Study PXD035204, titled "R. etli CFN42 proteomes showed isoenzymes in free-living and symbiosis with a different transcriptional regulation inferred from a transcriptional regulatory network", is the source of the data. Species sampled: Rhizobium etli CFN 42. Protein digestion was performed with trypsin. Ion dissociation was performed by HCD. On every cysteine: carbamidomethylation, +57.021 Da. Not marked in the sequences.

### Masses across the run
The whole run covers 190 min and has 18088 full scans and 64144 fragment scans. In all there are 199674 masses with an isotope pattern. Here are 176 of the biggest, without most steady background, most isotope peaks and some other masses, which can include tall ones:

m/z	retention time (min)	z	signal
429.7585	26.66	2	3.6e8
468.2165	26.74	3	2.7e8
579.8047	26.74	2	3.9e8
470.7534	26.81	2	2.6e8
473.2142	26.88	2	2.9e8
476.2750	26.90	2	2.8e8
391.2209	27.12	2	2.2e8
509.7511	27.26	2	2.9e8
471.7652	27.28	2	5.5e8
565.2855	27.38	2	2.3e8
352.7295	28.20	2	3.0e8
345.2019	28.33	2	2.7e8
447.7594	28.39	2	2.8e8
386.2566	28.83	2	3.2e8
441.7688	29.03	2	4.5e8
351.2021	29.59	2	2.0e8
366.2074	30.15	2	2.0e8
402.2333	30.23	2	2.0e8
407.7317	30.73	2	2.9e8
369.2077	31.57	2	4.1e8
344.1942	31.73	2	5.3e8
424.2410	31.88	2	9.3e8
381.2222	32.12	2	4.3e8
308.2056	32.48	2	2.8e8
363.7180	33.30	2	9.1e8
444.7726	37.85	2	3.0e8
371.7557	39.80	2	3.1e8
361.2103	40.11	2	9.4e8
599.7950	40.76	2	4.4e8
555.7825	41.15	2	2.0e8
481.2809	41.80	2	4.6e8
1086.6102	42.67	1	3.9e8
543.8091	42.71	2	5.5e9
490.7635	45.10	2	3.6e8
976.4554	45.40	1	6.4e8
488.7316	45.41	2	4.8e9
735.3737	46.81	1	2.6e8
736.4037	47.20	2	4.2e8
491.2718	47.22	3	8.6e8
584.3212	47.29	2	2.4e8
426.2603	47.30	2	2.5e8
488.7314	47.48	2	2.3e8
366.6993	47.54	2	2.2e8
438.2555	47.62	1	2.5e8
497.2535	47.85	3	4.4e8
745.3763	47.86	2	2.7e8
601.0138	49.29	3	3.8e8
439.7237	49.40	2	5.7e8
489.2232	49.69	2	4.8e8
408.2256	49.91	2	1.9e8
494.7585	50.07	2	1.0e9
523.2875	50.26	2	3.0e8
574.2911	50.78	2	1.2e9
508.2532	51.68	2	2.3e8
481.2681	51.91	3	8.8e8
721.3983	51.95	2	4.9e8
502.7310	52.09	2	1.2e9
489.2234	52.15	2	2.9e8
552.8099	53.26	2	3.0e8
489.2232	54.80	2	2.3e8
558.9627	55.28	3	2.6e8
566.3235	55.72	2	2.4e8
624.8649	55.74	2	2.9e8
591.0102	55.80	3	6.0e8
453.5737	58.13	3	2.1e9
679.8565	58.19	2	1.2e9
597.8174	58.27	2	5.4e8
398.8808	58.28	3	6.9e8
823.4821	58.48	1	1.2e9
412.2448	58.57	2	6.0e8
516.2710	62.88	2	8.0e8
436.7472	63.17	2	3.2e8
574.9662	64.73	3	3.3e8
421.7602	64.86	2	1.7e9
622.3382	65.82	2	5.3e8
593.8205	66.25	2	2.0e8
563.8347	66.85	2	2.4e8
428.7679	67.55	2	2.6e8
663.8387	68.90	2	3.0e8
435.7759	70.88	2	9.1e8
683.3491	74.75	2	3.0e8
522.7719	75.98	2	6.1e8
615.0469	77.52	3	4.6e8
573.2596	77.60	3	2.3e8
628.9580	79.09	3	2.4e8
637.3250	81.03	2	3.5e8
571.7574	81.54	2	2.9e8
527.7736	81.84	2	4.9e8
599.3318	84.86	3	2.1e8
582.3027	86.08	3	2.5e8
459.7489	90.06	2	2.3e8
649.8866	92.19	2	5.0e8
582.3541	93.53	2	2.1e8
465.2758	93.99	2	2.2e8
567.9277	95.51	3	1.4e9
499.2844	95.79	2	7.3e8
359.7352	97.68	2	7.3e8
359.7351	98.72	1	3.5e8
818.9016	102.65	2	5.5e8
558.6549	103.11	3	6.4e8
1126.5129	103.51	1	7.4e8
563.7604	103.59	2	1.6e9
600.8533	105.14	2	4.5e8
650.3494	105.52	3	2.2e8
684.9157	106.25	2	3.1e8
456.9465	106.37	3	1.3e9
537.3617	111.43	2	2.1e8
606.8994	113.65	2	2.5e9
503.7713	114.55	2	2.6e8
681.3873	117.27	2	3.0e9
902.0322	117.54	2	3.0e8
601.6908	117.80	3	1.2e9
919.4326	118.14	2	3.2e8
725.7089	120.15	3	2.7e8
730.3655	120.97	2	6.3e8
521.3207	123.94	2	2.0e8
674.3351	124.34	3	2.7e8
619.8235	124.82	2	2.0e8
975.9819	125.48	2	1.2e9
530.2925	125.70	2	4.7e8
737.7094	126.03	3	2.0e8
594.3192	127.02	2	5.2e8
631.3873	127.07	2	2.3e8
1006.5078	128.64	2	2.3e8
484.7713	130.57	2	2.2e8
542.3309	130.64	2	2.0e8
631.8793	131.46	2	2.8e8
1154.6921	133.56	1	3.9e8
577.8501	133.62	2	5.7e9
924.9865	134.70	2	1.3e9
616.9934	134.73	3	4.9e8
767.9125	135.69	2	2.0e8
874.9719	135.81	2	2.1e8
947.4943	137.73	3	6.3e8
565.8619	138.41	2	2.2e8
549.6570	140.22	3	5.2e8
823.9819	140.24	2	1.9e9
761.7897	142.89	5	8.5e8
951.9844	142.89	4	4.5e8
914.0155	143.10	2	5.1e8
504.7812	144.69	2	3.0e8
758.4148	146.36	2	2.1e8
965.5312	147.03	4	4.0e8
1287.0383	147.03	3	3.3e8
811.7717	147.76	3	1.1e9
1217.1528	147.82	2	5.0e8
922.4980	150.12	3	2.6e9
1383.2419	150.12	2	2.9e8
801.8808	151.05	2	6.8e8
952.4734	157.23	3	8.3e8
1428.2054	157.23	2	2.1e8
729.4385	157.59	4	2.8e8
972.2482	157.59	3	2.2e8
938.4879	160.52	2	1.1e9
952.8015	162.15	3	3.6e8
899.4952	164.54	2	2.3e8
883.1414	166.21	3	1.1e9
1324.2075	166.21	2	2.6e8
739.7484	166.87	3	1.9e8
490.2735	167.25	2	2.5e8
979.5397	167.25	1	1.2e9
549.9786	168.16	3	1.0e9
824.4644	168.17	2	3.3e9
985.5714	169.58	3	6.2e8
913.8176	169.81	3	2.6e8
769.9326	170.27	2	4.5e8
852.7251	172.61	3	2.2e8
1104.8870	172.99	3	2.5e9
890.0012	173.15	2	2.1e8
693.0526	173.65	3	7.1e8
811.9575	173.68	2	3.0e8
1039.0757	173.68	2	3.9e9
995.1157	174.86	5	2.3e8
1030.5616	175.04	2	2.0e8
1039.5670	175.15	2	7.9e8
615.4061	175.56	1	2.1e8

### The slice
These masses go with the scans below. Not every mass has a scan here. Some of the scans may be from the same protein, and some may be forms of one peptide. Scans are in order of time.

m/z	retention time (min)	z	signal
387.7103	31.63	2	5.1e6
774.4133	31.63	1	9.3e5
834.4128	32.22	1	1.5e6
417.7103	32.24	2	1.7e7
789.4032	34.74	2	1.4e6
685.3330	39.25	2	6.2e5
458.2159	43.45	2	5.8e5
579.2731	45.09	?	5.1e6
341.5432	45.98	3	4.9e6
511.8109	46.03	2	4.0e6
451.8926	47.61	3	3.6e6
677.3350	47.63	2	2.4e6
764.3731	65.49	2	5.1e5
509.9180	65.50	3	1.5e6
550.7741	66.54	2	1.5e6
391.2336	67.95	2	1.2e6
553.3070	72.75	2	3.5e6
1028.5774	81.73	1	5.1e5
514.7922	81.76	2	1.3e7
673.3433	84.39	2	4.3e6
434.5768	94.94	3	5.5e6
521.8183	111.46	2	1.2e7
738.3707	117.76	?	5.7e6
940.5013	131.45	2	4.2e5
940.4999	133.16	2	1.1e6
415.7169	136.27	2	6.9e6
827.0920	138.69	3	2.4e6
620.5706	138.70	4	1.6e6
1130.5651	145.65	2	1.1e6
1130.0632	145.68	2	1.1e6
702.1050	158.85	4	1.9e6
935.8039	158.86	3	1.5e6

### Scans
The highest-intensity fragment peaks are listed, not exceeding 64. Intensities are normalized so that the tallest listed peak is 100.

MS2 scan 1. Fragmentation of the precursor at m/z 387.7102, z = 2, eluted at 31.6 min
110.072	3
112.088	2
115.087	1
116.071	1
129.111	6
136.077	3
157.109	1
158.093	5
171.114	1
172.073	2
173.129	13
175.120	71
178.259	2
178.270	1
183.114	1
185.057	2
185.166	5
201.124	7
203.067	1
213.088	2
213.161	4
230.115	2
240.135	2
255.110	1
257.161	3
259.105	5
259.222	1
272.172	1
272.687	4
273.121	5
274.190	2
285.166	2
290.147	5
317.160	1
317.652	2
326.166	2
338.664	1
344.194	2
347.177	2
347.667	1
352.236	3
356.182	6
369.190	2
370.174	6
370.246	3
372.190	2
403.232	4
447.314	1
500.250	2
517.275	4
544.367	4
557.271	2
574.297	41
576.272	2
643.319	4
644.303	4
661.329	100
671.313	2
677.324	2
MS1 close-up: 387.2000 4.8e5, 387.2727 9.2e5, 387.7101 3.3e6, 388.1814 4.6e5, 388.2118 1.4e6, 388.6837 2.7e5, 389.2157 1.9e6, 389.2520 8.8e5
Proposed sequence: ISGNIDR
Est. probability: 99%
From: Hypothetical conserved protein (RHE_CH00450, Q2KD15)
Peak assignments:
| m/z | ion |
|---|---|
| 112.088 | immonium R-NH3 |
| 157.109 | y1-H2O+ |
| 158.093 | y1-NH3+ |
| 172.073 | int. GN |
| 173.129 | a2+ |
| 175.120 | y1+ |
| 183.114 | b2-H2O+ |
| 201.124 | b2+ |
| 240.135 | b3-H2O+ |
| 259.105 | int. SGN |
| 273.121 | y2-NH3+ |
| 290.147 | y2+ |
| 344.194 | a4+ |
| 372.190 | b4+ |
| 403.232 | y3+ |
| 500.250 | y4-NH3+ |
| 517.275 | y4+ |
| 557.271 | y5-NH3+ |
| 574.297 | y5+ |
| 643.319 | y6-H2O+ |
| 644.303 | y6-NH3+ |
| 661.329 | y6+ |

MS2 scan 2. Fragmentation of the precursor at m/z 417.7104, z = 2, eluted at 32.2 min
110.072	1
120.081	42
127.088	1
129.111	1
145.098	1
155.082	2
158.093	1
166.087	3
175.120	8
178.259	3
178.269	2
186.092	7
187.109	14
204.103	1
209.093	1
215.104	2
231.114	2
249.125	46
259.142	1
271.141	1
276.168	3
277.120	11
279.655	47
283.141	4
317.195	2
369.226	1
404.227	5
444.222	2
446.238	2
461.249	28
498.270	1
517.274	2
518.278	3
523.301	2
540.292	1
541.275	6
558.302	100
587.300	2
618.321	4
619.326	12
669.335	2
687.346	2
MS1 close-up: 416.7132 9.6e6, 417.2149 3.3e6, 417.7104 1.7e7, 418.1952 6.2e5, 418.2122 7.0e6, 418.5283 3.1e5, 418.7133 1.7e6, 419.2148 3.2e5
Proposed sequence: FEPGQTR
Est. probability: 99%
From: Urease subunit beta (ureB, Q2K514)
Peak assignments:
| m/z | ion |
|---|---|
| 120.081 | immonium F |
| 127.088 | int. PG-CO |
| 155.082 | int. PG |
| 158.093 | y1-NH3+ |
| 175.120 | y1+ |
| 249.125 | a2+ |
| 259.142 | y2-NH3+ |
| 271.141 | y5-NH3++ |
| 276.168 | y2+ |
| 277.120 | b2+ |
| 279.655 | y5++ |
| 283.141 | int. PGQ |
| 404.227 | y3+ |
| 444.222 | y4-NH3+ |
| 461.249 | y4+ |
| 540.292 | y5-H2O+ |
| 541.275 | y5-NH3+ |
| 558.302 | y5+ |
| 669.335 | y6-H2O+ |
| 687.346 | y6+ |

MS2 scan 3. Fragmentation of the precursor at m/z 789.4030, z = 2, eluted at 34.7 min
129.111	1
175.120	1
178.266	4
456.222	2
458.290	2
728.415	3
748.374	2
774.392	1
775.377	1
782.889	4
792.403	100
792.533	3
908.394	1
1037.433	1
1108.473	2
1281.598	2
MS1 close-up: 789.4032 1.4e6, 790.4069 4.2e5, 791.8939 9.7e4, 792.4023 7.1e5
Proposed sequence: no peptide assigned

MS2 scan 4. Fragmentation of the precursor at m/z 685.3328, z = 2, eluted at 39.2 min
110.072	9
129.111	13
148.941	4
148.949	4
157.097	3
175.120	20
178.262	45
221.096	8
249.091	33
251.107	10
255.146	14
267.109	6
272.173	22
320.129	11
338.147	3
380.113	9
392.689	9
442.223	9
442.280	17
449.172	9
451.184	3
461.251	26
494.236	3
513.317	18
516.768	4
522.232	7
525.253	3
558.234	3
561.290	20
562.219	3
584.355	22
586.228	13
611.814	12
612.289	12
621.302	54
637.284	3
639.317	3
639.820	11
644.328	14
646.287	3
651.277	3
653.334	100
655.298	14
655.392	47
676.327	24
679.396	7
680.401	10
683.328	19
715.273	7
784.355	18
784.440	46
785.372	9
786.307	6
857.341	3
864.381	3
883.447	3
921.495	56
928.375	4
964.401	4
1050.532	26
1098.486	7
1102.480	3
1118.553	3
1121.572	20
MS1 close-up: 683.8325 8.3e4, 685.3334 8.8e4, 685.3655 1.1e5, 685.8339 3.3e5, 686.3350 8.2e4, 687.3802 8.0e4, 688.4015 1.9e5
Proposed sequence: M[Oxidation]TAEHEAAAGLPR
Est. probability: 99%
From: Hypothetical conserved membrane protein (RHE_CH01320, Q2KAL1)
Peak assignments:
| m/z | ion |
|---|---|
| 110.072 | immonium H |
| 175.120 | y1+ |
| 221.096 | a2+ |
| 249.091 | b2+ |
| 255.146 | y2-NH3+ |
| 267.109 | int. EH |
| 272.173 | y2+ |
| 320.129 | b3+ |
| 338.147 | int. AEH |
| 442.280 | y4+ |
| 449.172 | b4+ |
| 461.251 | y9++ |
| 513.317 | y5+ |
| 516.768 | y10-H2O++ |
| 522.232 | b5-CH4SO+ |
| 558.234 | a5+ |
| 561.290 | y11++ |
| 584.355 | y6+ |
| 586.228 | b5+ |
| 611.814 | y12++ |
| 651.277 | b6-CH4SO+ |
| 653.334 | precursor-CH4SO++ |
| 655.392 | y7+ |
| 676.327 | precursor-H2O++ |
| 715.273 | b6+ |
| 784.440 | y8+ |
| 786.307 | b7+ |
| 857.341 | b8+ |
| 921.495 | y9+ |
| 928.375 | b9+ |
| 1050.532 | y10+ |
| 1098.486 | b11+ |
| 1121.572 | y11+ |

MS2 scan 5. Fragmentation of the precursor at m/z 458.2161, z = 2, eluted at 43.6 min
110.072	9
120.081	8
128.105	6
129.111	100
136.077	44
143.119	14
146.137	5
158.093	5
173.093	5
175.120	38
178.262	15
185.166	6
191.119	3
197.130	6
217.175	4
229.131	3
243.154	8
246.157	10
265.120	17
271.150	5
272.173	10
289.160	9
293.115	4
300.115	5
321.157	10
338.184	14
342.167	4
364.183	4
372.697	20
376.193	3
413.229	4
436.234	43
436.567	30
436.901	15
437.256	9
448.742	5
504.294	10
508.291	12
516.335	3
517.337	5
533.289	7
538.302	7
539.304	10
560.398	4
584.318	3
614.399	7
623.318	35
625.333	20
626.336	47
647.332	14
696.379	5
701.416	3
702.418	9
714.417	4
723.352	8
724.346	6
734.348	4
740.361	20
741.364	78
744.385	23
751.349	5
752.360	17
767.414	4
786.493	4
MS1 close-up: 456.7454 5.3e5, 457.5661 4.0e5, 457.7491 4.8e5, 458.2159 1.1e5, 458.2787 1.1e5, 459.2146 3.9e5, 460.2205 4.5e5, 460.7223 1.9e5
Proposed sequence: YEDAVYR
Est. probability: 99%
From: Hypothetical conserved protein (RHE_CH00450, Q2KD15)
Peak assignments:
| m/z | ion |
|---|---|
| 136.077 | immonium Y |
| 158.093 | y1-NH3+ |
| 175.120 | y1+ |
| 265.120 | a2+ |
| 293.115 | b2+ |
| 321.157 | y2-NH3+ |
| 338.184 | y2+ |
| 437.256 | y3+ |
| 508.291 | y4+ |
| 623.318 | y5+ |
| 734.348 | y6-H2O+ |
| 752.360 | y6+ |

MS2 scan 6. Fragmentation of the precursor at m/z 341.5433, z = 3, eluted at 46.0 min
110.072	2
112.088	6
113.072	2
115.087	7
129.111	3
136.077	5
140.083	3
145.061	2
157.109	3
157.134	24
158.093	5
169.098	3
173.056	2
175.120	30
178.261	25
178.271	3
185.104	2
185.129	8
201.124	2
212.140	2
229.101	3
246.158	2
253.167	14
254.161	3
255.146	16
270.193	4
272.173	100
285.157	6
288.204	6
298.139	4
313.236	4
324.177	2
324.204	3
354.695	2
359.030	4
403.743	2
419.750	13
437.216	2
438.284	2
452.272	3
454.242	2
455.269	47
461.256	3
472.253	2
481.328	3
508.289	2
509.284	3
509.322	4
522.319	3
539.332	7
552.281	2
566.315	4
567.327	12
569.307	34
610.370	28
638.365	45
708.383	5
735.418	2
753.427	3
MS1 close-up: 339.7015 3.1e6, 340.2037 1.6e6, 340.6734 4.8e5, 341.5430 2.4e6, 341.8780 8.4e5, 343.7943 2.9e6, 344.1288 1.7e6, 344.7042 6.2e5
Proposed sequence: IALRPAEPR
Est. probability: 99%
From: S-adenosylmethionine:tRNA ribosyltransferase-isomerase (queA, Q2K8D6)
Peak assignments:
| m/z | ion |
|---|---|
| 112.088 | immonium R-NH3 |
| 157.109 | y1-H2O+ |
| 157.134 | a2+ |
| 158.093 | y1-NH3+ |
| 169.098 | int. PA |
| 175.120 | y1+ |
| 185.129 | b2+ |
| 254.161 | y2-H2O+ |
| 255.146 | y2-NH3+ |
| 270.193 | int. LR |
| 272.173 | y2+ |
| 285.157 | y5++ |
| 298.139 | int. PAE |
| 354.695 | y6-NH3++ |
| 419.750 | y7++ |
| 438.284 | int. ALRP |
| 454.242 | y4-H2O+ |
| 455.269 | y8++ |
| 472.253 | y4+ |
| 552.281 | y5-NH3+ |
| 569.307 | y5+ |
| 708.383 | y6-NH3+ |

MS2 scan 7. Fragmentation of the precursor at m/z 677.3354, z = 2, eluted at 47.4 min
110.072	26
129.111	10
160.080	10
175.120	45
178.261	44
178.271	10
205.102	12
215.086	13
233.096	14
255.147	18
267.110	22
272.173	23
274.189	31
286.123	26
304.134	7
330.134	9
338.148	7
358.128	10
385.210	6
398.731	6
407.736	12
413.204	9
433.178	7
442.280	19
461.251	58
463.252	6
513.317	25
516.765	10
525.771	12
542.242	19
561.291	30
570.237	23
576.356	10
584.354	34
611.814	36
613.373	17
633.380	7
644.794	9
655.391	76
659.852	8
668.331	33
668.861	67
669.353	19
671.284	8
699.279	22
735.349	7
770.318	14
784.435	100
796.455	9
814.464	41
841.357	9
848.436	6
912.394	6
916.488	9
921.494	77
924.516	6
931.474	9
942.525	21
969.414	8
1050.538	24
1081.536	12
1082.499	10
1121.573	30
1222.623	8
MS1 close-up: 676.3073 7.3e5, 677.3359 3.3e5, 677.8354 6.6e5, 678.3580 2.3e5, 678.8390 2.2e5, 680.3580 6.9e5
Relative to scan 4, this peptide measures about 15.99 Da lighter. The peaks in common include scan 4's y7+, y8+, y9+, y9++, y10+, y11+, y11++ and y12++. Shifted by that mass: that scan's b2+ to 233.096, b3+ to 304.134, b4+ to 433.178, b5+ to 570.237, b6+ to 699.279.
Proposed sequence: MTAEHEAAAGLPR
Est. probability: 99%
From: Hypothetical conserved membrane protein (RHE_CH01320, Q2KAL1)
Peak assignments:
| m/z | ion |
|---|---|
| 110.072 | immonium H |
| 175.120 | y1+ |
| 205.102 | a2+ |
| 215.086 | b2-H2O+ |
| 233.096 | b2+ |
| 255.147 | y2-NH3+ |
| 267.110 | int. EH |
| 272.173 | y2+ |
| 286.123 | b3-H2O+ |
| 304.134 | b3+ |
| 338.148 | int. AEH |
| 433.178 | b4+ |
| 442.280 | y4+ |
| 461.251 | y9++ |
| 513.317 | y5+ |
| 516.765 | y10-H2O++ |
| 525.771 | y10++ |
| 542.242 | a5+ |
| 561.291 | y11++ |
| 570.237 | b5+ |
| 584.354 | y6+ |
| 611.814 | y12++ |
| 655.391 | y7+ |
| 668.331 | precursor-H2O++ |
| 671.284 | a6+ |
| 699.279 | b6+ |
| 770.318 | b7+ |
| 784.435 | y8+ |
| 841.357 | b8+ |
| 912.394 | b9+ |
| 921.494 | y9+ |
| 969.414 | b10+ |
| 1050.538 | y10+ |
| 1082.499 | b11+ |
| 1121.573 | y11+ |
| 1222.623 | y12+ |

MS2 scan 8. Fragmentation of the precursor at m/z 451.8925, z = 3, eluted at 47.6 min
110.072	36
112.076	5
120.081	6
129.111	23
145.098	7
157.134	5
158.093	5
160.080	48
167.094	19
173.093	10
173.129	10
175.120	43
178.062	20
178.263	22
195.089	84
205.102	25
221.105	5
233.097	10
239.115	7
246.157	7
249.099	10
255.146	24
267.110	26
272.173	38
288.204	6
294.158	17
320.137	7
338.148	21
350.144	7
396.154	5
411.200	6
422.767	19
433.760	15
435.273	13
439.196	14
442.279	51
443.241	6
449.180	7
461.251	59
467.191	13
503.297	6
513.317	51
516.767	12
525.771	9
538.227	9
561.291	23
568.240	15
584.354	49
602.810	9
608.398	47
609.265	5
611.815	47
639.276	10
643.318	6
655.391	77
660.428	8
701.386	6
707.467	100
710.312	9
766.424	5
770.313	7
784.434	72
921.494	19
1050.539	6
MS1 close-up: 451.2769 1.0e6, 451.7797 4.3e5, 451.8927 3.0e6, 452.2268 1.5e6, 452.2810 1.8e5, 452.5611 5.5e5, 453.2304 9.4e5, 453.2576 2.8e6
The same neutral mass as scan 7, in a different charge state and at about the same time. Recurring here: that scan's y7+, y8+, y9+, y9++, y10+, y10++, y11++ and y12++.
Proposed sequence: MTAEHEAAAGLPR
Est. probability: 99%
From: Hypothetical conserved membrane protein (RHE_CH01320, Q2KAL1)
Peak assignments:
| m/z | ion |
|---|---|
| 110.072 | immonium H |
| 145.098 | int. TA-CO |
| 158.093 | y1-NH3+ |
| 173.093 | int. TA |
| 175.120 | y1+ |
| 205.102 | a2+ |
| 233.097 | b2+ |
| 239.115 | int. EH-CO |
| 249.099 | int. EH-H2O |
| 255.146 | y2-NH3+ |
| 267.110 | int. EH |
| 272.173 | y2+ |
| 320.137 | int. AEH-H2O |
| 338.148 | int. AEH |
| 350.144 | b6++ |
| 396.154 | int. EHE |
| 439.196 | int. TAEH |
| 442.279 | y4+ |
| 461.251 | y9++ |
| 467.191 | int. AEHE |
| 513.317 | y5+ |
| 516.767 | y10-H2O++ |
| 525.771 | y10++ |
| 561.291 | y11++ |
| 584.354 | y6+ |
| 602.810 | y12-H2O++ |
| 611.815 | y12++ |
| 655.391 | y7+ |
| 766.424 | y8-H2O+ |
| 770.313 | b7+ |
| 784.434 | y8+ |
| 921.494 | y9+ |
| 1050.539 | y10+ |

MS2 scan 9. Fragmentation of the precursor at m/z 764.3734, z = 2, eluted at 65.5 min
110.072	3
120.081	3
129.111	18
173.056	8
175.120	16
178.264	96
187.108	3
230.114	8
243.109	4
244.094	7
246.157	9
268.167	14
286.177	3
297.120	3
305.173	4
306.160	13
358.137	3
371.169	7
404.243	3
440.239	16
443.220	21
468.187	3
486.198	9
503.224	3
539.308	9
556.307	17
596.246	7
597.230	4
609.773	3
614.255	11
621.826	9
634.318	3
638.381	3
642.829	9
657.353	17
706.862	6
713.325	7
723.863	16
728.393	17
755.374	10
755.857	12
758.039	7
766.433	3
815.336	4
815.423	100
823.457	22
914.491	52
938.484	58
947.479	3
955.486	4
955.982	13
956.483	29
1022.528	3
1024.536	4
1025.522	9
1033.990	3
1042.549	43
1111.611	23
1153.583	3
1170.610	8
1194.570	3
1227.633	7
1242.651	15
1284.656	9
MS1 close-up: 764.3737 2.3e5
Proposed sequence: DGAGGQQVSATLHMR
Est. probability: 99%
From: S-adenosylmethionine:tRNA ribosyltransferase-isomerase (queA, Q2K8D6)
Peak assignments:
| m/z | ion |
|---|---|
| 110.072 | immonium H |
| 173.056 | b2+ |
| 175.120 | y1+ |
| 187.108 | int. VS |
| 243.109 | int. GGQ |
| 244.094 | b3+ |
| 268.167 | int. ATL-H2O |
| 286.177 | int. ATL |
| 306.160 | y2+ |
| 358.137 | b5+ |
| 371.169 | int. GGQQ |
| 443.220 | y3+ |
| 468.187 | b6-H2O+ |
| 486.198 | b6+ |
| 556.307 | y4+ |
| 596.246 | b7-H2O+ |
| 597.230 | b7-NH3+ |
| 614.255 | b7+ |
| 634.318 | y12-NH3++ |
| 642.829 | y12++ |
| 657.353 | y5+ |
| 706.862 | y14++ |
| 713.325 | b8+ |
| 728.393 | y6+ |
| 755.374 | precursor-H2O++ |
| 755.857 | precursor-NH3++ |
| 815.423 | y7+ |
| 914.491 | y8+ |
| 1024.536 | y9-H2O+ |
| 1025.522 | y9-NH3+ |
| 1042.549 | y9+ |
| 1153.583 | y10-NH3+ |
| 1170.610 | y10+ |
| 1227.633 | y11+ |
| 1284.656 | y12+ |

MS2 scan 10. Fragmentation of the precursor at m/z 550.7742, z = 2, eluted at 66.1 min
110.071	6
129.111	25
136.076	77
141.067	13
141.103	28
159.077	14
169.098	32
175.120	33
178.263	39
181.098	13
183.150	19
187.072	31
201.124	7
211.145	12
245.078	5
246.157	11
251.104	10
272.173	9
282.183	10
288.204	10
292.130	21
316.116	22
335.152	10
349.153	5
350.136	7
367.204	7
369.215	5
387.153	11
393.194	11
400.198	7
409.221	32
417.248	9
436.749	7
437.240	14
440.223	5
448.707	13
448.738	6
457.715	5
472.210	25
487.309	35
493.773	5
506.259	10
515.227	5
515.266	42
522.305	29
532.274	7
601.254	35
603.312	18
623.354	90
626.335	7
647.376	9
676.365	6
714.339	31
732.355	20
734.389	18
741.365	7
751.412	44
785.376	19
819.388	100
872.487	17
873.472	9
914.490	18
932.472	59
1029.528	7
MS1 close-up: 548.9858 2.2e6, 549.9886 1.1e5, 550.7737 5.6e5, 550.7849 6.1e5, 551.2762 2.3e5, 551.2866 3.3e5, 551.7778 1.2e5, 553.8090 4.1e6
Proposed sequence: ADYQTIYAR
Est. probability: 99%
From: S-adenosylmethionine:tRNA ribosyltransferase-isomerase (queA, Q2K8D6)
Peak assignments:
| m/z | ion |
|---|---|
| 136.076 | immonium Y |
| 159.077 | a2+ |
| 175.120 | y1+ |
| 187.072 | b2+ |
| 246.157 | y2+ |
| 350.136 | b3+ |
| 367.204 | y6-H2O++ |
| 409.221 | y3+ |
| 448.738 | y7-H2O++ |
| 522.305 | y4+ |
| 623.354 | y5+ |
| 734.389 | y6-NH3+ |
| 751.412 | y6+ |
Likely interfering peptide: APLSEADIER, 2+, precursor 550.79. Ions: b2+ 169.098, b3+ 282.183, b4+ 369.215, y3+ 417.248, y4+ 532.274, y5+ 603.312, y6+ 732.355, y7+ 819.388, y8+ 932.472, y9+ 1029.528

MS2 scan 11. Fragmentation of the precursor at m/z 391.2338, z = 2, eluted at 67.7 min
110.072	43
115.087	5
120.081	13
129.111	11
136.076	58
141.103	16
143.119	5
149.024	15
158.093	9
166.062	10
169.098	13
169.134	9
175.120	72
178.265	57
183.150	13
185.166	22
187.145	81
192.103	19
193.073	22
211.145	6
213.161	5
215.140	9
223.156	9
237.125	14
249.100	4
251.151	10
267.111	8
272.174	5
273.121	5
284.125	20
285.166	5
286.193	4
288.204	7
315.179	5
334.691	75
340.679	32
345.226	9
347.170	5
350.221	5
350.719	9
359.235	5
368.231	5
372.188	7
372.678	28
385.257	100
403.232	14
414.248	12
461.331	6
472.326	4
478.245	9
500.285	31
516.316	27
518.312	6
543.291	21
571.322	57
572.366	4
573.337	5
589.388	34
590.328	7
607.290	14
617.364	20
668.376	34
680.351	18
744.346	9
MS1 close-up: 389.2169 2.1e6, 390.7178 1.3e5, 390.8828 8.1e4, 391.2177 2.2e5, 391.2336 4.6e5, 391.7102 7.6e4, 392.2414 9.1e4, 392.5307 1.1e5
Proposed sequence: LPADPLR
Est. probability: 95%
From: Hypothetical conserved protein (RHE_CH00450, Q2KD15)
Peak assignments:
| m/z | ion |
|---|---|
| 158.093 | y1-NH3+ |
| 175.120 | y1+ |
| 183.150 | a2+ |
| 211.145 | b2+ |
| 284.125 | int. PAD |
| 288.204 | y2+ |
| 334.691 | y6++ |
| 368.231 | y3-NH3+ |
| 385.257 | y3+ |
| 500.285 | y4+ |
| 571.322 | y5+ |
| 668.376 | y6+ |

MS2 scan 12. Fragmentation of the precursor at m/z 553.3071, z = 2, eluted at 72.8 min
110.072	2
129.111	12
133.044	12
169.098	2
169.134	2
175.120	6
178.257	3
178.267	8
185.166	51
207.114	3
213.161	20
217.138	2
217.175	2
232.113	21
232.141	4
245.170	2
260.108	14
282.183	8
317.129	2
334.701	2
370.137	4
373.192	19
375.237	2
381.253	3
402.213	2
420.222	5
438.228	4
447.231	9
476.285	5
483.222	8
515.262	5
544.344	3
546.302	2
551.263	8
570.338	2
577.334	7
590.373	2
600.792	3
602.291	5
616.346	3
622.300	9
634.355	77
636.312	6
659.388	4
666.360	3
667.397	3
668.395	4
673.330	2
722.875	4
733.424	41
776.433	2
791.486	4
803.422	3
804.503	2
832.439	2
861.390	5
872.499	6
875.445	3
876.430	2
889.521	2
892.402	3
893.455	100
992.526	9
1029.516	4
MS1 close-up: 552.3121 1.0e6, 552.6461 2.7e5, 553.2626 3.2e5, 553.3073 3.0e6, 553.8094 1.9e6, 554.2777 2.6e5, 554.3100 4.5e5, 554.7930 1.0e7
Proposed sequence: IVCVGTTSLR
Est. probability: 99%
From: S-adenosylmethionine:tRNA ribosyltransferase-isomerase (queA, Q2K8D6)
Peak assignments:
| m/z | ion |
|---|---|
| 133.044 | immonium C(cam) |
| 175.120 | y1+ |
| 185.166 | a2+ |
| 213.161 | b2+ |
| 232.113 | int. VC-CO |
| 260.108 | int. VC |
| 317.129 | int. CVG |
| 373.192 | b3+ |
| 375.237 | y3+ |
| 438.228 | y8-H2O++ |
| 447.231 | y8++ |
| 476.285 | y4+ |
| 577.334 | y5+ |
| 616.346 | y6-H2O+ |
| 634.355 | y6+ |
| 733.424 | y7+ |
| 875.445 | y8-H2O+ |
| 876.430 | y8-NH3+ |
| 893.455 | y8+ |
| 992.526 | y9+ |

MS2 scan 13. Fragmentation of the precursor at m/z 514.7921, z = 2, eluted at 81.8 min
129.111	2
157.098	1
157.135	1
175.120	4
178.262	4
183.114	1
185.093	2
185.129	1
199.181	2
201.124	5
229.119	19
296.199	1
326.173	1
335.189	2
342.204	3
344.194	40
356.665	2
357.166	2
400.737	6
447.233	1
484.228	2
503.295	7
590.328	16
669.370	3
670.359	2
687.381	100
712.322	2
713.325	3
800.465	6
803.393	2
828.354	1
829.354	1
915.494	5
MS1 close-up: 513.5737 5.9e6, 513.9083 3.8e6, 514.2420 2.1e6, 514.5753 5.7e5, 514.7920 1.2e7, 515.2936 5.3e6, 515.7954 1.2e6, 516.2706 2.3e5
Proposed sequence: LDIPSGTAVR
Est. probability: 99%
From: Urease subunit beta (ureB, Q2K514)
Peak assignments:
| m/z | ion |
|---|---|
| 157.098 | int. PS-CO |
| 175.120 | y1+ |
| 185.093 | int. PS |
| 201.124 | a2+ |
| 229.119 | b2+ |
| 326.173 | int. DIP |
| 335.189 | y7-H2O++ |
| 342.204 | b3+ |
| 344.194 | y7++ |
| 400.737 | y8++ |
| 503.295 | y5+ |
| 590.328 | y6+ |
| 669.370 | y7-H2O+ |
| 670.359 | y7-NH3+ |
| 687.381 | y7+ |
| 800.465 | y8+ |
| 915.494 | y9+ |

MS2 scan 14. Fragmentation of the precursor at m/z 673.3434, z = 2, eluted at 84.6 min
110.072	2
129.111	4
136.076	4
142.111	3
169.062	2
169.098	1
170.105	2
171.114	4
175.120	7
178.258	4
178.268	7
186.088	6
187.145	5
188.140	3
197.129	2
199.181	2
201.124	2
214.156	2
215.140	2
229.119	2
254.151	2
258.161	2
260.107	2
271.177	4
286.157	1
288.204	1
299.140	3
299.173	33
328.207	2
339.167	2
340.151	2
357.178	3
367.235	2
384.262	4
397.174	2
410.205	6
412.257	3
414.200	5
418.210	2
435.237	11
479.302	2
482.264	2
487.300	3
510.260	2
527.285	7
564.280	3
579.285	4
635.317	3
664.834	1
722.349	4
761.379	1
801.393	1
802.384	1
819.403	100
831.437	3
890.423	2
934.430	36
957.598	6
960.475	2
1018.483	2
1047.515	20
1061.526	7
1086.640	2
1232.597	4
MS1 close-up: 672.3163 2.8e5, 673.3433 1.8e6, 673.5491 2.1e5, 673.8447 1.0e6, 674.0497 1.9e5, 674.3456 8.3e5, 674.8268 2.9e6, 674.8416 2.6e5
Proposed sequence: LGQIDPSAEPYR
Est. probability: 99%
From: Hypothetical conserved protein (RHE_CH00450, Q2KD15)
Peak assignments:
| m/z | ion |
|---|---|
| 136.076 | immonium Y |
| 171.114 | b2+ |
| 175.120 | y1+ |
| 186.088 | int. GQ |
| 201.124 | int. ID-CO |
| 229.119 | int. ID |
| 271.177 | a3+ |
| 299.173 | b3+ |
| 357.178 | int. QID |
| 384.262 | a4+ |
| 410.205 | y7++ |
| 412.257 | b4+ |
| 414.200 | int. GQID |
| 418.210 | y3-NH3+ |
| 435.237 | y3+ |
| 510.260 | b5-NH3+ |
| 527.285 | b5+ |
| 564.280 | y4+ |
| 579.285 | y10-H2O++ |
| 635.317 | y5+ |
| 664.834 | precursor-NH3++ |
| 722.349 | y6+ |
| 801.393 | y7-H2O+ |
| 819.403 | y7+ |
| 934.430 | y8+ |
| 1047.515 | y9+ |
| 1232.597 | y11+ |

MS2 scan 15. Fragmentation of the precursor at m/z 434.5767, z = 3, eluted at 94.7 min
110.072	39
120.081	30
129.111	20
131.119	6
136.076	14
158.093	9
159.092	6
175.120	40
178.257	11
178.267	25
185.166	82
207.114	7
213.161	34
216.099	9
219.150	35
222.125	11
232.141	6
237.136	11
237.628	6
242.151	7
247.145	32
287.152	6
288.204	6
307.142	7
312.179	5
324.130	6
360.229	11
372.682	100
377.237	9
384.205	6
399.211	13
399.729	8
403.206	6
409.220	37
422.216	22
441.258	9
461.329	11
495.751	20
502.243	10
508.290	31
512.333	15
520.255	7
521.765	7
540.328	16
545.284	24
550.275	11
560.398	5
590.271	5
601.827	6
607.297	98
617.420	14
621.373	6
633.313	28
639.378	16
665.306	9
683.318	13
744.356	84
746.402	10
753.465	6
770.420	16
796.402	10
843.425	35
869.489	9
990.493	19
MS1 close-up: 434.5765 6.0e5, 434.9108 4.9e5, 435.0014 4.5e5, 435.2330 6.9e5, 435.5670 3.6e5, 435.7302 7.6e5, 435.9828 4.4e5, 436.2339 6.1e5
Proposed sequence: VLVFVHGFNNR
Est. probability: 99%
From: Hypothetical conserved protein (RHE_CH00450, Q2KD15)
Peak assignments:
| m/z | ion |
|---|---|
| 110.072 | immonium H |
| 120.081 | immonium F |
| 158.093 | y1-NH3+ |
| 175.120 | y1+ |
| 185.166 | a2+ |
| 213.161 | b2+ |
| 219.150 | int. VF-CO |
| 237.136 | int. VH |
| 247.145 | int. VF |
| 360.229 | int. LVF |
| 372.682 | y6++ |
| 384.205 | int. FVH |
| 403.206 | y3+ |
| 422.216 | y7++ |
| 441.258 | b8-H2O++ |
| 495.751 | y8++ |
| 545.284 | y9++ |
| 550.275 | y4+ |
| 590.271 | y5-NH3+ |
| 601.827 | y10++ |
| 607.297 | y5+ |
| 744.356 | y6+ |
| 843.425 | y7+ |
| 990.493 | y8+ |

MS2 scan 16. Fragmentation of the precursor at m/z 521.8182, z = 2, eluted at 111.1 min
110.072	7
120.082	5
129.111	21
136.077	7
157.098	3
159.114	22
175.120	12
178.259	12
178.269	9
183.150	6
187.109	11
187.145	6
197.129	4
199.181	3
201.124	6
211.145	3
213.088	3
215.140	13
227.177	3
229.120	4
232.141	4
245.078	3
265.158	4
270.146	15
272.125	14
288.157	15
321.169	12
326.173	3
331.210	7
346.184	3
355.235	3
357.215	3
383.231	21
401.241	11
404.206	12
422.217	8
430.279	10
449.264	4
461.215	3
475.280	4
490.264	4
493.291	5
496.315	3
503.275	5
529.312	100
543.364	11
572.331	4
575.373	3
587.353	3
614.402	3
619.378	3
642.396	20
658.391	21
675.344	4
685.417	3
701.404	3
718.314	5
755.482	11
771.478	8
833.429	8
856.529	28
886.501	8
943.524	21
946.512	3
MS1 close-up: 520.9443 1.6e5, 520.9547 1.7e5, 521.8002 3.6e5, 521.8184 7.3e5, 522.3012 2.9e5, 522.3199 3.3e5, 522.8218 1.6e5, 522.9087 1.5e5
Proposed sequence: SVTLIPLSGR
Est. probability: 99%
From: Urease subunit beta (ureB, Q2K514)
Peak assignments:
| m/z | ion |
|---|---|
| 159.114 | a2+ |
| 175.120 | y1+ |
| 183.150 | int. IP-CO |
| 187.109 | b2+ |
| 187.145 | int. TL-CO |
| 197.129 | int. TL-H2O |
| 199.181 | int. LI-CO |
| 201.124 | int. VT |
| 211.145 | int. IP |
| 215.140 | int. TL |
| 227.177 | int. LI |
| 232.141 | y2+ |
| 265.158 | y5++ |
| 270.146 | b3-H2O+ |
| 288.157 | b3+ |
| 383.231 | b4-H2O+ |
| 401.241 | b4+ |
| 496.315 | b5-H2O+ |
| 529.312 | y5+ |
| 642.396 | y6+ |
| 755.482 | y7+ |
| 856.529 | y8+ |

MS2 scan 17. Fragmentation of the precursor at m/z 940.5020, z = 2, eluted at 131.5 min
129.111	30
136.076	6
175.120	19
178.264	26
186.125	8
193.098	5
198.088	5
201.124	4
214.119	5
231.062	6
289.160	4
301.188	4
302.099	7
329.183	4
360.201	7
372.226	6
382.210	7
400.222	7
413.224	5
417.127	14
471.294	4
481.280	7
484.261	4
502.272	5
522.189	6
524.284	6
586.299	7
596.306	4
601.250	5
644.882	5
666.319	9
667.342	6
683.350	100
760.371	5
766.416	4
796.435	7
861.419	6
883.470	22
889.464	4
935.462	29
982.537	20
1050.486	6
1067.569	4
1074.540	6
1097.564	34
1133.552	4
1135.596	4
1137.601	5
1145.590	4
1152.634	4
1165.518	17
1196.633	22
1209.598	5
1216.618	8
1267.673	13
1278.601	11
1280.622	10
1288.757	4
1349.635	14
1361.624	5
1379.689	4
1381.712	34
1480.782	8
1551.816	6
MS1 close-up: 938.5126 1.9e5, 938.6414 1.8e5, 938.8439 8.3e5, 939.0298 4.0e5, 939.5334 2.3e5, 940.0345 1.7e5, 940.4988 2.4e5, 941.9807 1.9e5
Proposed sequence: GTGLAVNAVDVSIPPEANR
Est. probability: 99%
From: Hypothetical conserved protein (RHE_CH00450, Q2KD15)
Peak assignments:
| m/z | ion |
|---|---|
| 175.120 | y1+ |
| 186.125 | int. VN-CO |
| 198.088 | b3-H2O+ |
| 201.124 | int. SI |
| 214.119 | int. VN |
| 289.160 | y2+ |
| 301.188 | a4+ |
| 329.183 | b4+ |
| 360.201 | y3+ |
| 372.226 | a5+ |
| 382.210 | b5-H2O+ |
| 400.222 | b5+ |
| 481.280 | b6-H2O+ |
| 586.299 | y5+ |
| 596.306 | b7-NH3+ |
| 666.319 | y6-NH3+ |
| 667.342 | b8-NH3+ |
| 683.350 | y6+ |
| 766.416 | b9-NH3+ |
| 796.435 | y7+ |
| 883.470 | y8+ |
| 982.537 | y9+ |
| 1097.564 | y10+ |
| 1196.633 | y11+ |
| 1267.673 | y12+ |
| 1381.712 | y13+ |
| 1480.782 | y14+ |
| 1551.816 | y15+ |
Likely interfering peptide: DDADIAIDDPAQDYVSR, 2+, precursor 939.93. Ions: b2+ 231.062, b3+ 302.099, b4+ 417.127, y4+ 524.284, b6+ 601.250, y8+ 935.462, y9+ 1050.486, y10+ 1165.518, y11+ 1278.601, y12+ 1349.635

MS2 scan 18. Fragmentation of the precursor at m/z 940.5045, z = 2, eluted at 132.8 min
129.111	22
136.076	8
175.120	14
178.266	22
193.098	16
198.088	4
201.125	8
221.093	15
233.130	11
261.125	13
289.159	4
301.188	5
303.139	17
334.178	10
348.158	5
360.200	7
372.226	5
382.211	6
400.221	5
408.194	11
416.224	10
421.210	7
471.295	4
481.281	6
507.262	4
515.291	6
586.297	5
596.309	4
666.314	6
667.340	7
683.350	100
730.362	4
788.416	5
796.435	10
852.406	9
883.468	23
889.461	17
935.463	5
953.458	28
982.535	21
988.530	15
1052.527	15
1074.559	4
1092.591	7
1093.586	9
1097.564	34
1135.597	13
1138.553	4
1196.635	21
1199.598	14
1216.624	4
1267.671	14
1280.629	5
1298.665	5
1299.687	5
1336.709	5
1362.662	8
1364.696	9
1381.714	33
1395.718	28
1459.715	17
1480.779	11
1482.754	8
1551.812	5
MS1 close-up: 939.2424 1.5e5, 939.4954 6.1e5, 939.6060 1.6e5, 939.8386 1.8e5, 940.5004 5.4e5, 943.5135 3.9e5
The same precursor as scan 17. Recurring here: that scan's y8+, y9+, y10+, y11+, y12+, y13+, y14+ and y15+.
Proposed sequence: GTGLAVNAVDVSIPPEANR
Est. probability: 99%
From: Hypothetical conserved protein (RHE_CH00450, Q2KD15)
Peak assignments:
| m/z | ion |
|---|---|
| 175.120 | y1+ |
| 198.088 | b3-H2O+ |
| 201.125 | int. SI |
| 360.200 | y3+ |
| 372.226 | a5+ |
| 382.211 | b5-H2O+ |
| 400.221 | b5+ |
| 481.281 | b6-H2O+ |
| 586.297 | y5+ |
| 596.309 | b7-NH3+ |
| 667.340 | b8-NH3+ |
| 683.350 | y6+ |
| 796.435 | y7+ |
| 883.468 | y8+ |
| 982.535 | y9+ |
| 1097.564 | y10+ |
| 1196.635 | y11+ |
| 1267.671 | y12+ |
| 1364.696 | y13-NH3+ |
| 1381.714 | y13+ |
| 1480.779 | y14+ |
| 1551.812 | y15+ |

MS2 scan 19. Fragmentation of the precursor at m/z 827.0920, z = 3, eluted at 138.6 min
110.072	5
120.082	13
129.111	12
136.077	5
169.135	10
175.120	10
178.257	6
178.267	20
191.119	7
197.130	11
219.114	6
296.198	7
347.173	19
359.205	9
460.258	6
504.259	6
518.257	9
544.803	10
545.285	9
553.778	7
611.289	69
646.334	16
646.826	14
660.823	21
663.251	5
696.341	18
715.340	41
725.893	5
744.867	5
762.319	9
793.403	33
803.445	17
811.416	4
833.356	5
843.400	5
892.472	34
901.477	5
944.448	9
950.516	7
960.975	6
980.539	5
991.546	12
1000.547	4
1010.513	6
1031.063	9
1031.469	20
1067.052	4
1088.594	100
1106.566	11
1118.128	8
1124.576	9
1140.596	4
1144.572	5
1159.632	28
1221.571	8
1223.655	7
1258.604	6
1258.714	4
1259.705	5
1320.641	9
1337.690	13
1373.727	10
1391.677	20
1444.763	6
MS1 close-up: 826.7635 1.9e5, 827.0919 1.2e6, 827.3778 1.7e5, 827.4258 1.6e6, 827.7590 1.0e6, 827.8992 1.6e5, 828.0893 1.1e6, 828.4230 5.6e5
Proposed sequence: FAQIVHDSHADVAPVVFTWPSR
Est. probability: 99%
From: Hypothetical conserved protein (RHE_CH00450, Q2KD15)
Peak assignments:
| m/z | ion |
|---|---|
| 110.072 | immonium H |
| 120.082 | immonium F |
| 169.135 | int. PV-CO |
| 175.120 | y1+ |
| 191.119 | a2+ |
| 197.130 | int. PV |
| 219.114 | b2+ |
| 296.198 | int. PVV |
| 347.173 | b3+ |
| 359.205 | y3+ |
| 460.258 | b4+ |
| 518.257 | b9++ |
| 544.803 | y9++ |
| 545.285 | y4+ |
| 553.778 | b10++ |
| 611.289 | b11++ |
| 646.334 | y5+ |
| 660.823 | b12++ |
| 696.341 | b13++ |
| 744.867 | b14++ |
| 793.403 | y6+ |
| 811.416 | b7+ |
| 892.472 | y7+ |
| 960.975 | y17++ |
| 991.546 | y8+ |
| 1010.513 | y18++ |
| 1067.052 | y19++ |
| 1088.594 | y9+ |
| 1144.572 | b21-NH3++ |
| 1159.632 | y10+ |
| 1221.571 | b11+ |
| 1320.641 | b12+ |
| 1373.727 | y12+ |
| 1391.677 | b13+ |
| 1444.763 | y13+ |

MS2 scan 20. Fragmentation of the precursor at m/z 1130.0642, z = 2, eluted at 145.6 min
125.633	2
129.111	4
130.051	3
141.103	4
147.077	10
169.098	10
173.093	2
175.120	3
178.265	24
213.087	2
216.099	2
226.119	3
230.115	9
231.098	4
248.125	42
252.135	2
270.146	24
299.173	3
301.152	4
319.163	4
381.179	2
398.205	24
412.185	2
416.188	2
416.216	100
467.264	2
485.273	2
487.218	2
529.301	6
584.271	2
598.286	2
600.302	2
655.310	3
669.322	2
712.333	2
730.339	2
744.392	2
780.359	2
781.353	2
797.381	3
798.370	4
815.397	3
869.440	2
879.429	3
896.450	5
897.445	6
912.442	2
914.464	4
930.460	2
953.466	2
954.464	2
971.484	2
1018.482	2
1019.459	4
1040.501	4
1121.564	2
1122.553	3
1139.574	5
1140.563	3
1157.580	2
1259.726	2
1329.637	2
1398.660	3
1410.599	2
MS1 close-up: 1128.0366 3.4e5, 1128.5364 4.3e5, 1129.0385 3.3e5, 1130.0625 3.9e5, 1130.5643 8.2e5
Proposed sequence: LGQSVDNTVGSVGDSVGASLPATQ
Est. probability: 99%
From: Hypothetical conserved protein (RHE_CH00450, Q2KD15)
Peak assignments:
| m/z | ion |
|---|---|
| 130.051 | y1-NH3+ |
| 141.103 | int. PA-CO |
| 147.077 | y1+ |
| 169.098 | int. PA |
| 173.093 | int. AT |
| 216.099 | int. QS |
| 230.115 | y2-H2O+ |
| 231.098 | y2-NH3+ |
| 248.125 | y2+ |
| 252.135 | int. PAT-H2O |
| 270.146 | int. PAT |
| 299.173 | b3+ |
| 301.152 | y3-H2O+ |
| 319.163 | y3+ |
| 398.205 | y4-H2O+ |
| 416.216 | y4+ |
| 467.264 | b5-H2O+ |
| 485.273 | b5+ |
| 529.301 | y5+ |
| 600.302 | b6+ |
| 744.392 | y8+ |
| 797.381 | b8-H2O+ |
| 798.370 | b8-NH3+ |
| 815.397 | b8+ |
| 896.450 | b9-H2O+ |
| 914.464 | b9+ |
| 953.466 | b10-H2O+ |
| 954.464 | b10-NH3+ |
| 971.484 | b10+ |
| 1040.501 | b11-H2O+ |
| 1139.574 | b12-H2O+ |
| 1140.563 | b12-NH3+ |
| 1157.580 | b12+ |
| 1329.637 | b14+ |
| 1398.660 | b15-H2O+ |

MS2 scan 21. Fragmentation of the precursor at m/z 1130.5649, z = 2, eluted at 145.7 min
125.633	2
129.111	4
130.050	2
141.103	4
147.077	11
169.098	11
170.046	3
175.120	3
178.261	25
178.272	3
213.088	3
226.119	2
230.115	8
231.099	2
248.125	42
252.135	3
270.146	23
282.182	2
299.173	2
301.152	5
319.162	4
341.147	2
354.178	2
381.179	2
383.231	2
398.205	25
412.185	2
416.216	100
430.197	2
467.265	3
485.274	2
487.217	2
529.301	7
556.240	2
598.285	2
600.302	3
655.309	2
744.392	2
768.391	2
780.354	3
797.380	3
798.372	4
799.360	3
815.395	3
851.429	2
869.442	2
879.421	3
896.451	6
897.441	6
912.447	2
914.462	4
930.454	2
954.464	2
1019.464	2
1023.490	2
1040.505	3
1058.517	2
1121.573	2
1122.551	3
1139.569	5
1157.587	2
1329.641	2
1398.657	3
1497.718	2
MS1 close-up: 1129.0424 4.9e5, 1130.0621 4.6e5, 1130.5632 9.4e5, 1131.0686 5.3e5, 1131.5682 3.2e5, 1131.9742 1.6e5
Proposed sequence: LGQSVDNTVGSVGDSVGASLPATQ with an M+1 precursor
Est. probability: 99%
From: Hypothetical conserved protein (RHE_CH00450, Q2KD15)
Peak assignments:
| m/z | ion |
|---|---|
| 130.050 | y1-NH3+ |
| 141.103 | int. PA-CO |
| 147.077 | y1+ |
| 169.098 | int. PA |
| 230.115 | y2-H2O+ |
| 231.099 | y2-NH3+ |
| 248.125 | y2+ |
| 252.135 | int. PAT-H2O |
| 270.146 | int. PAT |
| 282.182 | int. LPA |
| 299.173 | b3+ |
| 301.152 | y3-H2O+ |
| 319.162 | y3+ |
| 383.231 | int. LPAT |
| 398.205 | y4-H2O+ |
| 416.216 | y4+ |
| 430.197 | int. QSVD |
| 467.265 | b5-H2O+ |
| 485.274 | b5+ |
| 529.301 | y5+ |
| 600.302 | b6+ |
| 744.392 | y8+ |
| 797.380 | b8-H2O+ |
| 798.372 | b8-NH3+ |
| 815.395 | b8+ |
| 896.451 | b9-H2O+ |
| 897.441 | b9-NH3+ |
| 914.462 | b9+ |
| 954.464 | b10-NH3+ |
| 1040.505 | b11-H2O+ |
| 1058.517 | b11+ |
| 1139.569 | b12-H2O+ |
| 1157.587 | b12+ |
| 1329.641 | b14+ |
| 1398.657 | b15-H2O+ |
| 1497.718 | b16-H2O+ |

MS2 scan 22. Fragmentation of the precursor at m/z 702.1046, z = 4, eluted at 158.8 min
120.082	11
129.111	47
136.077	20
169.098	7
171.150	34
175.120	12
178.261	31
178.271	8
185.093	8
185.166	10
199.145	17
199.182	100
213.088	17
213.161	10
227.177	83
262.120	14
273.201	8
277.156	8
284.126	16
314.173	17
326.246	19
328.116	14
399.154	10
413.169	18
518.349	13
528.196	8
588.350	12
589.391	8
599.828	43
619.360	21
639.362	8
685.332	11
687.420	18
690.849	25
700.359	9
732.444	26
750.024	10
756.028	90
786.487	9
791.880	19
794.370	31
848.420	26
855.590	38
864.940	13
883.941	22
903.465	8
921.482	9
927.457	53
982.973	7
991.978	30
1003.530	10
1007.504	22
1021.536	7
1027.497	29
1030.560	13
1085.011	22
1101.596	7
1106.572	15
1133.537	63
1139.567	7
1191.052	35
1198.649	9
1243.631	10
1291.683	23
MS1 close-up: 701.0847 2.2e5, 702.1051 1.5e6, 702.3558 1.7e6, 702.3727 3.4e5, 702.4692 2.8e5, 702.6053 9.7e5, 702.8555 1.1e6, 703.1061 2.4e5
Proposed sequence: LLVVDPDAESALSDHHVCDLPSFLR
Est. probability: 99%
From: S-adenosylmethionine:tRNA ribosyltransferase-isomerase (queA, Q2K8D6)
Peak assignments:
| m/z | ion |
|---|---|
| 120.082 | immonium F |
| 171.150 | int. VV-CO |
| 175.120 | y1+ |
| 185.093 | int. PS |
| 185.166 | int. LV-CO |
| 199.145 | int. VV |
| 199.182 | a2+ |
| 213.088 | int. DP |
| 213.161 | int. LV |
| 227.177 | b2+ |
| 284.126 | int. PDA |
| 314.173 | int. VVD |
| 326.246 | b3+ |
| 328.116 | int. DPD |
| 399.154 | int. DPDA |
| 413.169 | int. PDAE |
| 619.360 | y5+ |
| 685.332 | y18+++ |
| 690.849 | y11++ |
| 732.444 | y6+ |
| 756.028 | y20+++ |
| 791.880 | y13++ |
| 794.370 | y21+++ |
| 848.420 | y14++ |
| 883.941 | y15++ |
| 927.457 | y16++ |
| 982.973 | y17-H2O++ |
| 991.978 | y17++ |
| 1007.504 | y8+ |
| 1027.497 | y18++ |
| 1085.011 | y19++ |
| 1106.572 | y9+ |
| 1133.537 | y20++ |
| 1191.052 | y21++ |
| 1243.631 | y10+ |

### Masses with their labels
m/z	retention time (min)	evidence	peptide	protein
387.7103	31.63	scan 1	ISGNIDR	Hypothetical conserved protein (Q2KD15)
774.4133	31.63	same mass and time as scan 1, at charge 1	ISGNIDR	Hypothetical conserved protein (Q2KD15)
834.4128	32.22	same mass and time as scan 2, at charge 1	FEPGQTR	ureB
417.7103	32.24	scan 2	FEPGQTR	ureB
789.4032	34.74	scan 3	no label	-
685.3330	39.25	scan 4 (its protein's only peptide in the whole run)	M[Oxidation]TAEHEAAAGLPR	Hypothetical conserved membrane protein (Q2KAL1) (rests on one peptide)
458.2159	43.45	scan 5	YEDAVYR	Hypothetical conserved protein (Q2KD15)
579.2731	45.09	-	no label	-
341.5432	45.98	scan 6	IALRPAEPR	queA
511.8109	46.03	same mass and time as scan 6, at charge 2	IALRPAEPR	queA
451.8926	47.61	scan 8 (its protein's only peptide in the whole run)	MTAEHEAAAGLPR	Hypothetical conserved membrane protein (Q2KAL1) (rests on one peptide)
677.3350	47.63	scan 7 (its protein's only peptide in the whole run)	MTAEHEAAAGLPR	Hypothetical conserved membrane protein (Q2KAL1) (rests on one peptide)
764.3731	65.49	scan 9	DGAGGQQVSATLHMR	queA
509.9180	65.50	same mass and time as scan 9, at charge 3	DGAGGQQVSATLHMR	queA
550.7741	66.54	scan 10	ADYQTIYAR	queA
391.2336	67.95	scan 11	LPADPLR	Hypothetical conserved protein (Q2KD15)
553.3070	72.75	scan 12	IVCVGTTSLR	queA
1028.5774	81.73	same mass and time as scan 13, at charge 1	LDIPSGTAVR	ureB
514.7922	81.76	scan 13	LDIPSGTAVR	ureB
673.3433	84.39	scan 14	LGQIDPSAEPYR	Hypothetical conserved protein (Q2KD15)
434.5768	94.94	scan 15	VLVFVHGFNNR	Hypothetical conserved protein (Q2KD15)
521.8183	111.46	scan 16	SVTLIPLSGR	ureB
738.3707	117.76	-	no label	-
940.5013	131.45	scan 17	GTGLAVNAVDVSIPPEANR	Hypothetical conserved protein (Q2KD15)
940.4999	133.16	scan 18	GTGLAVNAVDVSIPPEANR	Hypothetical conserved protein (Q2KD15)
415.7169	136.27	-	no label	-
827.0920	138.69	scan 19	FAQIVHDSHADVAPVVFTWPSR	Hypothetical conserved protein (Q2KD15)
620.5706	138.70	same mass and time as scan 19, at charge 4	FAQIVHDSHADVAPVVFTWPSR	Hypothetical conserved protein (Q2KD15)
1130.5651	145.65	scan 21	LGQSVDNTVGSVGDSVGASLPATQ with an M+1 precursor	Hypothetical conserved protein (Q2KD15)
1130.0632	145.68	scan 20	LGQSVDNTVGSVGDSVGASLPATQ	Hypothetical conserved protein (Q2KD15)
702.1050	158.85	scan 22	LLVVDPDAESALSDHHVCDLPSFLR	queA
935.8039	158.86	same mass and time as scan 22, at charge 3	LLVVDPDAESALSDHHVCDLPSFLR	queA

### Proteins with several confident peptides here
- Scans 1, 5, 11, 14, 15, 17, 18, 19, 20 and 21: 8 peptides of Hypothetical conserved protein (RHE_CH00450, Q2KD15). These scans cover residues 69-87, 98-104, 134-173, 285-303 and 402-425 of its 425 residues.
- Scans 2, 13 and 16: 3 peptides of Urease subunit beta (ureB, Q2K514). These scans cover residues 61-87 of its 101 residues.
- Scans 6, 9, 10, 12 and 22: 5 peptides of S-adenosylmethionine:tRNA ribosyltransferase-isomerase (queA, Q2K8D6). These scans cover residues 15-23, 28-52, 76-90, 178-186 and 265-274 of its 361 residues.